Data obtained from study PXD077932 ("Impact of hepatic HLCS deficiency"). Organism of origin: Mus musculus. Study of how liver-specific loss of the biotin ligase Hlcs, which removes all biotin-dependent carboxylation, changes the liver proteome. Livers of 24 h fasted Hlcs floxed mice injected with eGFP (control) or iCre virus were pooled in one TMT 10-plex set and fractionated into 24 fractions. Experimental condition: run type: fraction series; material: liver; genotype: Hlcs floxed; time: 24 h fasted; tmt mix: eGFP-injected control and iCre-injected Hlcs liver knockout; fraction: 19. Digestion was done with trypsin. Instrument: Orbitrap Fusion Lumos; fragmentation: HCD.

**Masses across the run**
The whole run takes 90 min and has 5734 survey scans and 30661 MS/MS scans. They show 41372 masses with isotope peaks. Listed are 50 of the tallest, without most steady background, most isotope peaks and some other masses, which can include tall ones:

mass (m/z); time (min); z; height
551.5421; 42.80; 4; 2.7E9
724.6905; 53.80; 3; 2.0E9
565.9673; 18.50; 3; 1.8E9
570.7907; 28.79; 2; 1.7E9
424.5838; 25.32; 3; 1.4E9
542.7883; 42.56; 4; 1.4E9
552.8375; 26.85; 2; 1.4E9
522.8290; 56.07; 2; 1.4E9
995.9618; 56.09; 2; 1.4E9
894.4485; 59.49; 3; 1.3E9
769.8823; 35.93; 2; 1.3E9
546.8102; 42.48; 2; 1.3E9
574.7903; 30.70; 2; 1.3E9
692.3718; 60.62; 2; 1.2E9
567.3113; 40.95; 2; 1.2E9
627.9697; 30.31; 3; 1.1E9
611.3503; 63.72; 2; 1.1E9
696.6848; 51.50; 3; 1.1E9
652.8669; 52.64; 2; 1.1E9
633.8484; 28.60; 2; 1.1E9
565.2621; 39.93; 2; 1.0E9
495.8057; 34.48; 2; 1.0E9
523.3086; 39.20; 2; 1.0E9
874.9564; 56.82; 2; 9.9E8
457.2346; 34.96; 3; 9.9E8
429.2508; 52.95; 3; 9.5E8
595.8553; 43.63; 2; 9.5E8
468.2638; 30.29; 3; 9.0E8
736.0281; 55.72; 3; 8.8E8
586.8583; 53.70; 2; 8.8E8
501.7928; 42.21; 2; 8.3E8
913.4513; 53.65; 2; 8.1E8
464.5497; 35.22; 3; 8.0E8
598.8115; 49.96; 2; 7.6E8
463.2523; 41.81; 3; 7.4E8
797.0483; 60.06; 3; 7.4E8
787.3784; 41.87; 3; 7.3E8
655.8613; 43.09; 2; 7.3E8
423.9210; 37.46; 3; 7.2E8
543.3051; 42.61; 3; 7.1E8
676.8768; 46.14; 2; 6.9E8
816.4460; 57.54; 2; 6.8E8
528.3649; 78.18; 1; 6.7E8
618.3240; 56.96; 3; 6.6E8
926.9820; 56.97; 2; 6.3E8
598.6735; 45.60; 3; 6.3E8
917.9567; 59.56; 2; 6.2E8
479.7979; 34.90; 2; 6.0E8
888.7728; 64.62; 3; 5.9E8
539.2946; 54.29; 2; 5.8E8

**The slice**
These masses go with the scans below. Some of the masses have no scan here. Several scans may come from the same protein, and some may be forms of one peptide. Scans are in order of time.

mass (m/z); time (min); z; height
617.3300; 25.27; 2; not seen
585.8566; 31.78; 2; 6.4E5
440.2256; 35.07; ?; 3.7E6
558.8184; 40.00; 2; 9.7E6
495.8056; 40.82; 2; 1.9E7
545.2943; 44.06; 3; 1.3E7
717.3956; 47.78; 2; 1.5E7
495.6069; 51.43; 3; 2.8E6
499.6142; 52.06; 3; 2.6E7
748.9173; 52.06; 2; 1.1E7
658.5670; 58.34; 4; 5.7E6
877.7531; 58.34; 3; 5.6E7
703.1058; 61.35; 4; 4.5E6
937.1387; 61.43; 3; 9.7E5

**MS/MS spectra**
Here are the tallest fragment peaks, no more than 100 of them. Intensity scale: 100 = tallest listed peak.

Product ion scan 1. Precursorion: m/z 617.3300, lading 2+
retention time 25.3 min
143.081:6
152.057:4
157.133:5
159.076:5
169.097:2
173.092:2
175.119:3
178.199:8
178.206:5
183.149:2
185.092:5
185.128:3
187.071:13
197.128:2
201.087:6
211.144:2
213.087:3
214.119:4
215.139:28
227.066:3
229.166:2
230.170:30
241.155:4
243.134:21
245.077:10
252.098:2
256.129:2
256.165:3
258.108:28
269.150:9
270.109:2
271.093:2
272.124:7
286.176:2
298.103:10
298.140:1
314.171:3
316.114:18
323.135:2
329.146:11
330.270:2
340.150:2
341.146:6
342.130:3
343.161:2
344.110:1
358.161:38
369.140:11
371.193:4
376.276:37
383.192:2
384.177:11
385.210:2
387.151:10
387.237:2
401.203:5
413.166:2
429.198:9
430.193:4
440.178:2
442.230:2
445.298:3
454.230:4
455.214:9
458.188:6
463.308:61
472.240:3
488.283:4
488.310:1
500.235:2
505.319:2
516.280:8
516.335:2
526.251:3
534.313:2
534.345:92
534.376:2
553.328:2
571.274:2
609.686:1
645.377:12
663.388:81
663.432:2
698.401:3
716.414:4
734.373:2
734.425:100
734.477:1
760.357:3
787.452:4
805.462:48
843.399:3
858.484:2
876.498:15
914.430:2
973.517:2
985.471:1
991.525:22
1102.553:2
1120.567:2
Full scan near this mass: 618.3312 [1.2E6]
Best candidate: LEDAAAEASK(tmt) - confident, 99%
Interpreted peaks: 734.425 [y5], 534.345 [y3], 663.388 [y4], 463.308 [y2], 805.462 [y6], 358.161 [b3], 376.276 [y1], 230.170 [whole tag], 215.139 [a2], 258.108 [int. DAA], 991.525 [y8], 243.134 [b2], 316.114 [int. EDA], 876.498 [y7], 187.071 [int. DA], 645.377 [y4-H2O], 329.146 [int. DAAA], 387.151 [int. EDAA], 298.103 [int. EDA-H2O], 245.077 [int. ED], 429.198 [b4], 272.124 [int. AAE], 201.087 [int. AE], 143.081 [int. AA], 401.203 [a4], 159.076 [int. AS], 214.119 [int. AAA], 716.414 [y5-H2O], 787.452 [y6-H2O], 472.240 [a5], 227.066 [int. ED-H2O], 445.298 [y2-H2O], 571.274 [b6], 340.150 [b3-H2O], 500.235 [b5], 343.161 [int. AAAE], 1120.567 [y9], 516.335 [y3-H2O], 973.517 [y8-H2O], 858.484 [y7-H2O], 1102.553 [y9-H2O], 173.092 [int. AE-CO]

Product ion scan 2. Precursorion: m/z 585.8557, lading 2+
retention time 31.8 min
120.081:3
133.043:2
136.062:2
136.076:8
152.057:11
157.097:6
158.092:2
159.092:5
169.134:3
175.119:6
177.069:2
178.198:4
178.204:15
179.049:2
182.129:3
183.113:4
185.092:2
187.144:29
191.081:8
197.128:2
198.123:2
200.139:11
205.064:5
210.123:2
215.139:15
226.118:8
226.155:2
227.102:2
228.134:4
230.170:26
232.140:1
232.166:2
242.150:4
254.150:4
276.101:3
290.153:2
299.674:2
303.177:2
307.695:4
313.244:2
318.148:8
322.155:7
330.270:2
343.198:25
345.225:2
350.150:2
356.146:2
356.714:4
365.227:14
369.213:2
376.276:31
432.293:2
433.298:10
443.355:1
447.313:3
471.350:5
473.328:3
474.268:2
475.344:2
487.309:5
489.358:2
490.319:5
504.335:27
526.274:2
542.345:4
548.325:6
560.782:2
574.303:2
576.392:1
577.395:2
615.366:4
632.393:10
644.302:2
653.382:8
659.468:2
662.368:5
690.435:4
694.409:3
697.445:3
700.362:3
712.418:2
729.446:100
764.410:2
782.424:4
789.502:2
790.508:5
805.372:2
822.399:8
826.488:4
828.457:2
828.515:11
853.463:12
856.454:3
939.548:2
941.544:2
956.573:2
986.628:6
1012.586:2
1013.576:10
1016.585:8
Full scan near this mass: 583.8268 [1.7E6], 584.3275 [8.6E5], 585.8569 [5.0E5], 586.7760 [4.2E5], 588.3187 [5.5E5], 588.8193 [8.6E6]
Best candidate: K(tmt)LPEELGR - likely, 70%
Interpreted peaks: 230.170 [whole tag], 175.119 [y1], 471.350 [b2], 826.488 [b5], 697.445 [b4], 700.362 [y6], 474.268 [y4], 330.270 [a1], 158.092 [y1-NH3], 345.225 [y3], 232.140 [y2], 443.355 [a2]

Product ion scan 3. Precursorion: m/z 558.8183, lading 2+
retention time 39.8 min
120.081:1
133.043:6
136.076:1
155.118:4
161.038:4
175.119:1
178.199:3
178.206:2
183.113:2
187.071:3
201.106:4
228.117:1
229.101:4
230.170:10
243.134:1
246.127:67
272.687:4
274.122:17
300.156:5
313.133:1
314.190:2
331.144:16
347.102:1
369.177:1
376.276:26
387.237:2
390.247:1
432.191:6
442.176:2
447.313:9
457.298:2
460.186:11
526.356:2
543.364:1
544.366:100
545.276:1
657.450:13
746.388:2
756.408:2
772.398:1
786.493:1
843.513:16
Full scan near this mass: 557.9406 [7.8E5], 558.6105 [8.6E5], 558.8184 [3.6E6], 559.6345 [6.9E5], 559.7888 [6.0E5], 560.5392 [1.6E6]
Best candidate: C(cam)IGEIPAK(tmt) - confident, 99%
Interpreted peaks: 544.366 [y3], 246.127 [a2], 376.276 [y1], 274.122 [b2], 843.513 [y6], 331.144 [b3], 657.450 [y4], 460.186 [b4], 230.170 [whole tag], 447.313 [y2], 133.043 [a1], 432.191 [a4], 300.156 [int. IGE], 187.071 [int. GE], 442.176 [b4-H2O], 526.356 [y3-H2O], 786.493 [y5], 313.133 [b3-H2O], 243.134 [int. EI]

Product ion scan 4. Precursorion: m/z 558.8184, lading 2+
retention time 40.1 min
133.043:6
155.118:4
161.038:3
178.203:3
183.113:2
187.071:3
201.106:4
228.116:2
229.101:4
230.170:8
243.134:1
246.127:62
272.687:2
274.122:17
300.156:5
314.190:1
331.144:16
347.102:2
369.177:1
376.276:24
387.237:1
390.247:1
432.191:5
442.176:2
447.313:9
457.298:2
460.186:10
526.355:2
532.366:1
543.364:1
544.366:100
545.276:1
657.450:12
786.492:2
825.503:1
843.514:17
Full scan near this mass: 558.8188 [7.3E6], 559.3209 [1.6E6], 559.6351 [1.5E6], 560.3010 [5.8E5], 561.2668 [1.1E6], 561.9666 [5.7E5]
The same precursor as scan 3 and at about the same time. The peaks in common include that scan's b3, b4, y1, y2, y3, y4, y5 and y6.
Best candidate: C(cam)IGEIPAK(tmt) - confident, 99%
Interpreted peaks: 544.366 [y3], 246.127 [a2], 376.276 [y1], 274.122 [b2], 843.514 [y6], 331.144 [b3], 657.450 [y4], 460.186 [b4], 447.313 [y2], 230.170 [whole tag], 133.043 [a1], 432.191 [a4], 300.156 [int. IGE], 187.071 [int. GE], 786.492 [y5], 442.176 [b4-H2O], 526.355 [y3-H2O], 825.503 [y6-H2O], 243.134 [int. EI]

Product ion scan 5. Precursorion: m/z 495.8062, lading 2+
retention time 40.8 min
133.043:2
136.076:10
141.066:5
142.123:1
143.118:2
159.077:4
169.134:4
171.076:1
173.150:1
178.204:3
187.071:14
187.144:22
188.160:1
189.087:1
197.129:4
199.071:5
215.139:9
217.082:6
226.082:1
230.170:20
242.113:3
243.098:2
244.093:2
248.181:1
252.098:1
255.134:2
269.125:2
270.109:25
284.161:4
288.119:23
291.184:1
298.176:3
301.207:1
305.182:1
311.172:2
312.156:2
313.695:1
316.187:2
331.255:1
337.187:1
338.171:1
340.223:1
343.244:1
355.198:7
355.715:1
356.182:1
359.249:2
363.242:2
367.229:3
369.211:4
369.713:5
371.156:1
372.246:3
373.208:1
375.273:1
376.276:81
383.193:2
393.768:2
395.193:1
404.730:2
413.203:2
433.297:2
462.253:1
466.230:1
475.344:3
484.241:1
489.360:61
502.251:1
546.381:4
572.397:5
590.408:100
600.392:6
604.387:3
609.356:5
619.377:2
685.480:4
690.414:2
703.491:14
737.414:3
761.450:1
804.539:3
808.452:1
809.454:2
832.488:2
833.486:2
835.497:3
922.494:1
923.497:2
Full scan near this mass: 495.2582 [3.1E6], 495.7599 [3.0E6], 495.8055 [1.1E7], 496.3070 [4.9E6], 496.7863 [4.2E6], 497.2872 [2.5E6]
Best candidate: ADTLTLK(tmt) - confident, 98%
Interpreted peaks: 590.408 [y3], 376.276 [y1], 489.360 [y2], 270.109 [b3-H2O], 288.119 [b3], 187.144 [int. TL-CO], 230.170 [whole tag], 703.491 [y4], 187.071 [b2], 215.139 [int. TL], 217.082 [int. DT], 199.071 [int. DT-H2O], 572.397 [y3-H2O], 159.077 [a2], 197.129 [int. TL-H2O], 685.480 [y4-H2O], 298.176 [int. TLT-H2O], 804.539 [y5], 383.193 [b4-H2O], 316.187 [int. TLT], 359.249 [y1-NH3], 393.768 [y5-H2O^2+], 484.241 [b5-H2O], 189.087 [int. DT-CO], 343.244 [y4-H2O^2+], 502.251 [b5]

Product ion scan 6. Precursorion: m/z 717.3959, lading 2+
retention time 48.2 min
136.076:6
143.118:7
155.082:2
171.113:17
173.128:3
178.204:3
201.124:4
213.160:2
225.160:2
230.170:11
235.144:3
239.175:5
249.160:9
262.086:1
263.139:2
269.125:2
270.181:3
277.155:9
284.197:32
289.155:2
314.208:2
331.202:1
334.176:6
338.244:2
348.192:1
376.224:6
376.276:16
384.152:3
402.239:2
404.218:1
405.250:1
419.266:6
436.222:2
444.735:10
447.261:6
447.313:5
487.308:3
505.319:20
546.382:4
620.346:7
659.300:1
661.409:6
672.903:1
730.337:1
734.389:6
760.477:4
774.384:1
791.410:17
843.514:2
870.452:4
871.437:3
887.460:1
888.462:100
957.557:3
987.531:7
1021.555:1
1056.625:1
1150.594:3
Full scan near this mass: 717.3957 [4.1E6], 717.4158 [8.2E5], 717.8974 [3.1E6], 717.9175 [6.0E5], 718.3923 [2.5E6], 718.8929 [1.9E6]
Best candidate: AVLYVPGNDEK(tmt) - confident, 99%
Interpreted peaks: 888.462 [y6], 284.197 [b3], 505.319 [y2], 791.410 [y5], 171.113 [b2], 376.276 [y1], 230.170 [whole tag], 444.735 [y6^2+], 249.160 [int. LY-CO], 277.155 [int. LY], 143.118 [a2], 987.531 [y7], 620.346 [y3], 419.266 [a4], 447.261 [b4], 734.389 [y4], 136.076 [Imm-Y], 376.224 [int. VLY], 870.452 [y6-H2O], 871.437 [y6-NH3], 235.144 [int. YV-CO], 384.152 [int. PGND], 487.308 [y2-H2O], 1150.594 [y8], 263.139 [int. YV], 213.160 [int. VL], 269.125 [int. PGN], 436.222 [y6-NH3^2+], 155.082 [int. PG], 774.384 [y5-NH3]

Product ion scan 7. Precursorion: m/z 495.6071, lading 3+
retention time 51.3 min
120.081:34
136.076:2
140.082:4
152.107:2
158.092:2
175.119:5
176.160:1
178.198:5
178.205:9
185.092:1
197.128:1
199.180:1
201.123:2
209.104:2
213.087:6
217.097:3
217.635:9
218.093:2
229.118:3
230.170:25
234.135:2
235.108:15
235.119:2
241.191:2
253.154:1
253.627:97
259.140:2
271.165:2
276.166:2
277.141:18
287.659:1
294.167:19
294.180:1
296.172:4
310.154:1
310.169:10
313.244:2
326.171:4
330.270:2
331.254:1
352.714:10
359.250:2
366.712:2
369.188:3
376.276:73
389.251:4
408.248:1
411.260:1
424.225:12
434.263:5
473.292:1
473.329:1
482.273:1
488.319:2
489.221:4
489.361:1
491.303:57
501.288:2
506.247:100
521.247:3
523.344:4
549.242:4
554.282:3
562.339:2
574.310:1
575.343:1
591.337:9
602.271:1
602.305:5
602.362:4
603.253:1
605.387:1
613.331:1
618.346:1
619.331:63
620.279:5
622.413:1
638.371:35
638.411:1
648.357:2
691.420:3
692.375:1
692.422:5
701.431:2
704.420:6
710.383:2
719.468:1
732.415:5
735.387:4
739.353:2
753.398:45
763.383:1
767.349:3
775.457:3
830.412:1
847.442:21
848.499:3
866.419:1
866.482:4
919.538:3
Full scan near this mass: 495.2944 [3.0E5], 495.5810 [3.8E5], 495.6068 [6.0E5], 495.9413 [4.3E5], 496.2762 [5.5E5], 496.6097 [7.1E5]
Best candidate: HRPDLIDFDK(tmt) - confident, 99%
Interpreted peaks: 506.247 [b4], 253.627 [b4^2+], 376.276 [y1], 619.331 [b5], 491.303 [y2], 753.398 [y4], 638.371 [y3], 120.081 [Imm-F], 230.170 [whole tag], 847.442 [b7], 294.167 [b2], 277.141 [b2-NH3], 424.225 [b7^2+], 310.169 [b5^2+], 591.337 [a5], 704.420 [a6], 213.087 [int. PD], 732.415 [b6], 602.305 [b5-NH3], 326.171 [int. PDL], 489.221 [b4-NH3], 866.482 [y5], 735.387 [y4-H2O], 369.188 [int. RPD], 554.282 [int. PDLID], 229.118 [int. DL], 366.712 [b6^2+], 201.123 [int. DL-CO], 359.250 [y1-NH3], 473.292 [y2-H2O], 830.412 [b7-NH3], 482.273 [int. RPDL], 185.092 [int. PD-CO]

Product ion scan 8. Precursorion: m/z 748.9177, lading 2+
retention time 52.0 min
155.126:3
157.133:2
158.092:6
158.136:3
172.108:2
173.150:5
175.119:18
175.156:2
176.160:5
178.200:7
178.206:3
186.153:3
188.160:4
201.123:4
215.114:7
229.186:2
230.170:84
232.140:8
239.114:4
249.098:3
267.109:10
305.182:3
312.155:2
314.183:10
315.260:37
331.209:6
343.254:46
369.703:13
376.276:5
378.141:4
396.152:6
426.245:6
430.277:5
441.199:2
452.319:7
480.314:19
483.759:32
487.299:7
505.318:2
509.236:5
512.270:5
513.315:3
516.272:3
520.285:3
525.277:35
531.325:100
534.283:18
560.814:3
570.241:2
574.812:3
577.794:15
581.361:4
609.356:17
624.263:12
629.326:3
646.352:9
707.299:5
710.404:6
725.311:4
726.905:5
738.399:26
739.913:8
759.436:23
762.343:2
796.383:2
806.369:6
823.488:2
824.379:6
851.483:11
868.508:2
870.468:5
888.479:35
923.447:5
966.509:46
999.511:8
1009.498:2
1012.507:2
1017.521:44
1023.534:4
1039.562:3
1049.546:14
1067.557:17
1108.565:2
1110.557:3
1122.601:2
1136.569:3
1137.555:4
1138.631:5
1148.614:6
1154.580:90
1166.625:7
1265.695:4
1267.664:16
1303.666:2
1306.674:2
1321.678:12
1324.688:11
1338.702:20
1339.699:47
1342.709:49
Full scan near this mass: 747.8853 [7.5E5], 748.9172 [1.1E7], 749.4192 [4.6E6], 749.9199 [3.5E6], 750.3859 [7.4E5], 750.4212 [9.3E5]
Best candidate: (tmt)-IHEELDTVVGR - confident, 99%
Interpreted peaks: 531.325 [y5], 1154.580 [y10], 230.170 [whole tag], 966.509 [b6], 343.254 [b1], 1017.521 [y9], 315.260 [a1], 525.277 [b7-H2O^2+], 888.479 [y8], 483.759 [b6^2+], 738.399 [b4], 759.436 [y7], 480.314 [b2], 534.283 [b7^2+], 175.119 [y1], 609.356 [b3], 1067.557 [b7], 577.794 [y10^2+], 1049.546 [b7-H2O], 851.483 [b5], 314.183 [y3-NH3], 267.109 [int. HE], 646.352 [y6], 739.913 [prec-H2O^2+], 232.140 [y2], 999.511 [y9-H2O], 1166.625 [b8], 215.114 [y2-NH3], 452.319 [a2], 426.245 [b5^2+], 1148.614 [b8-H2O], 158.092 [y1-NH3], 331.209 [y3], 710.404 [a4], 396.152 [int. HEE], 870.468 [y8-H2O], 509.236 [int. HEEL], 1138.631 [a8], 430.277 [y4], 201.123 [int. TV], 581.361 [a3], 1137.555 [y10-NH3], 378.141 [int. HEE-H2O], 239.114 [int. HE-CO], 1265.695 [b9], 249.098 [int. HE-H2O], 629.326 [y6-NH3], 1136.569 [y10-H2O], 1039.562 [a7], 513.315 [y5-H2O], 574.812 [b8-H2O^2+], 823.488 [a5]

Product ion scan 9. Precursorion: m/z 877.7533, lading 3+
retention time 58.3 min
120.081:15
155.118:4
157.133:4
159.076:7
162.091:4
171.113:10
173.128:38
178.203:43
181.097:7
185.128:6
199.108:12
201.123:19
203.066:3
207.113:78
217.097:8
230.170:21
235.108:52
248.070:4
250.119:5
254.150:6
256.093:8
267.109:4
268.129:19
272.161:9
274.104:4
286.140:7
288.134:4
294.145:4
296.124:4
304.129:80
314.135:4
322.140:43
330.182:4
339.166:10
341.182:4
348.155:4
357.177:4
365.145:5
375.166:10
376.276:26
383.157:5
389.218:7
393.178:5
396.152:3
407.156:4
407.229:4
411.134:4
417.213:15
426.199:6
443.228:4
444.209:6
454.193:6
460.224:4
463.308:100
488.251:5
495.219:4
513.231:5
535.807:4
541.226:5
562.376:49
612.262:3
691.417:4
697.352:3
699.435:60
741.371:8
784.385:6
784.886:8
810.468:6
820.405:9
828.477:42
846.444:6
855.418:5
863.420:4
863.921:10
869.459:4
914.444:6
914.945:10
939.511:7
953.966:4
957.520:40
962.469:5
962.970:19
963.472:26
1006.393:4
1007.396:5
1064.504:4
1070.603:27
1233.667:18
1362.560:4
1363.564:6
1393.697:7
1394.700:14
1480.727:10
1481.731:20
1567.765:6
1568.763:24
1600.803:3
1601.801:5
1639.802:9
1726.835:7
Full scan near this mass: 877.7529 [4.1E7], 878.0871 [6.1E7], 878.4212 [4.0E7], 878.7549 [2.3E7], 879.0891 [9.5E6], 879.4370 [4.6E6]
Best candidate: SFSIASDPTSASSC(cam)YLEEHVSK(tmt) - confident, 99%
Interpreted peaks: 463.308 [y2], 304.129 [b3-H2O], 207.113 [a2], 699.435 [y4], 235.108 [b2], 562.376 [y3], 322.140 [b3], 828.477 [y5], 957.520 [y6], 173.128 [int. SI-CO], 1070.603 [y7], 376.276 [y1], 230.170 [whole tag], 268.129 [int. PTS-H2O], 201.123 [int. SI], 1233.667 [y8], 417.213 [b4-H2O], 120.081 [Imm-F], 199.108 [int. PT], 171.113 [int. PT-CO], 1480.727 [y10], 272.161 [int. SIA], 784.886 [y11^2+ isotope], 217.097 [b2-H2O], 256.093 [int. ASD-H2O], 1393.697 [y9], 939.511 [y6-H2O], 159.076 [int. AS], 181.097 [int. PT-H2O], 286.140 [int. PTS], 1567.765 [y11], 810.468 [y5-H2O], 784.385 [y11^2+], 185.128 [int. IA], 254.150 [int. SIA-H2O], 444.209 [int. PTSAS], 488.251 [b5-H2O], 962.469 [y15^2+], 357.177 [int. PTSA], 157.133 [int. IA-CO], 267.109 [int. EH], 314.135 [int. DPT], 411.134 [int. SC(cam)Y], 535.807 [y7^2+], 495.219 [int. EEHV], 294.145 [a3], 274.104 [int. ASD], 248.070 [int. SC(cam)], 863.420 [y13^2+], 296.124 [int. DPT-H2O], 396.152 [int. EEH], 203.066 [int. SD], 697.352 [y9^2+]

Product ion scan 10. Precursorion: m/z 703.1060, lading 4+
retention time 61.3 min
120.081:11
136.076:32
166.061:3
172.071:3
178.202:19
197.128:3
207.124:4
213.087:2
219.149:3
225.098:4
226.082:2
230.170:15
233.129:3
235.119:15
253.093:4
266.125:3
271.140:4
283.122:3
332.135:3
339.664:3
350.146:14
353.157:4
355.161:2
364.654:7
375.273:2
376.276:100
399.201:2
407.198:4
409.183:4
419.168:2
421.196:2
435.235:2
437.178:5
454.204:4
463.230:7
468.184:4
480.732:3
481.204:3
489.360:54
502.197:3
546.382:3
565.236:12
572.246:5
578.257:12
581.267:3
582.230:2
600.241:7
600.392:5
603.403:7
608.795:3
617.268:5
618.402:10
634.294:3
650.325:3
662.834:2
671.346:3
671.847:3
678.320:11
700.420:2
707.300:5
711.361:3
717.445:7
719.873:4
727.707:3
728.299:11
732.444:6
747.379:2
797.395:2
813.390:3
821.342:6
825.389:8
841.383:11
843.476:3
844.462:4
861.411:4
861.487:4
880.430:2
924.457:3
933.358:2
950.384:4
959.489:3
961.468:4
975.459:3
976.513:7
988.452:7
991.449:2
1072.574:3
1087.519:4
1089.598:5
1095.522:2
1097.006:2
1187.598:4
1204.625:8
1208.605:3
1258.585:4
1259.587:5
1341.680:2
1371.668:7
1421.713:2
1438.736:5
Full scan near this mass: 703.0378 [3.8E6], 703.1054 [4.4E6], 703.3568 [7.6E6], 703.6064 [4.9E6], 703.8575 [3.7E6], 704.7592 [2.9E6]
Best candidate: YPDSHQLFVGNLPHDIDENELK(tmt) - confident, 99%
Interpreted peaks: 376.276 [y1], 489.360 [y2], 136.076 [Imm-Y], 235.119 [int. PH], 230.170 [whole tag], 350.146 [int. PHD], 578.257 [int. PHDID], 565.236 [int. PDSHQ], 841.383 [b7], 728.299 [b6], 120.081 [Imm-F], 678.320 [int. PDSHQL], 618.402 [y3], 1204.625 [y8], 976.513 [y6], 988.452 [b8], 364.654 [b6^2+], 1371.668 [b12], 463.230 [int. LPHD], 600.241 [b5], 732.444 [y4], 437.178 [int. PDSH], 1438.736 [y10], 707.300 [int. PHDIDE], 1089.598 [y7], 600.392 [y3-H2O], 572.246 [a5], 1259.587 [b11 isotope], 225.098 [int. SH], 1187.598 [y8-NH3], 207.124 [int. PH-CO], 719.873 [y10^2+], 861.487 [y5], 353.157 [int. SHQ], 844.462 [y5-NH3], 271.140 [int. VGN], 1258.585 [b11], 253.093 [int. HD], 1087.519 [b9], 468.184 [int. DSHQ], 959.489 [y6-NH3], 813.390 [a7], 711.361 [y10-NH3^2+], 1072.574 [y7-NH3], 671.847 [y9^2+ isotope], 266.125 [int. HQ], 671.346 [y9^2+], 481.204 [int. HDID], 233.129 [a2], 172.071 [int. GN], 843.476 [y5-H2O], 421.196 [b7^2+], 662.834 [y9-NH3^2+], 1341.680 [y9], 1421.713 [y10-NH3], 582.230 [b5-H2O], 213.087 [int. PD]

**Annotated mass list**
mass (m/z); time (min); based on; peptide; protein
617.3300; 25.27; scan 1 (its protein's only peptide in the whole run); LEDAAAEASK(tmt); Cdc42bpb (rests on one peptide)
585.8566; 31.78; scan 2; K(tmt)LPEELGR (uncertain); Sptbn1, if the peptide is right
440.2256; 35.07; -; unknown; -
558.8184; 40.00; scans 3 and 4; C(cam)IGEIPAK(tmt); Cyp1a2
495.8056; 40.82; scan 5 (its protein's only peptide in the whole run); ADTLTLK(tmt); Septin2 (rests on one peptide)
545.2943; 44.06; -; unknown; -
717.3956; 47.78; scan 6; AVLYVPGNDEK(tmt); Clybl
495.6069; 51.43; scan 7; HRPDLIDFDK(tmt); Sptbn1 (or a close relative)
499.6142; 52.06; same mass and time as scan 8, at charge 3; (tmt)-IHEELDTVVGR; Cyp1a2
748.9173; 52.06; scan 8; (tmt)-IHEELDTVVGR; Cyp1a2
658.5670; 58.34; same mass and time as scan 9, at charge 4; SFSIASDPTSASSC(cam)YLEEHVSK(tmt); Cyp1a2 (or a close relative)
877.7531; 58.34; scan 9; SFSIASDPTSASSC(cam)YLEEHVSK(tmt); Cyp1a2 (or a close relative)
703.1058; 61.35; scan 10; YPDSHQLFVGNLPHDIDENELK(tmt); G3bp2
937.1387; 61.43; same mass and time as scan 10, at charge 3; YPDSHQLFVGNLPHDIDENELK(tmt); G3bp2

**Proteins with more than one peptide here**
- Scans 3, 4, 8 and 9: 3 peptides of Cytochrome P450 1A2 (Cyp1a2, P00186). These scans cover residues 145-166, 341-351 and 456-463 of its 513 residues. 1 of the peptides could also come from a close relative.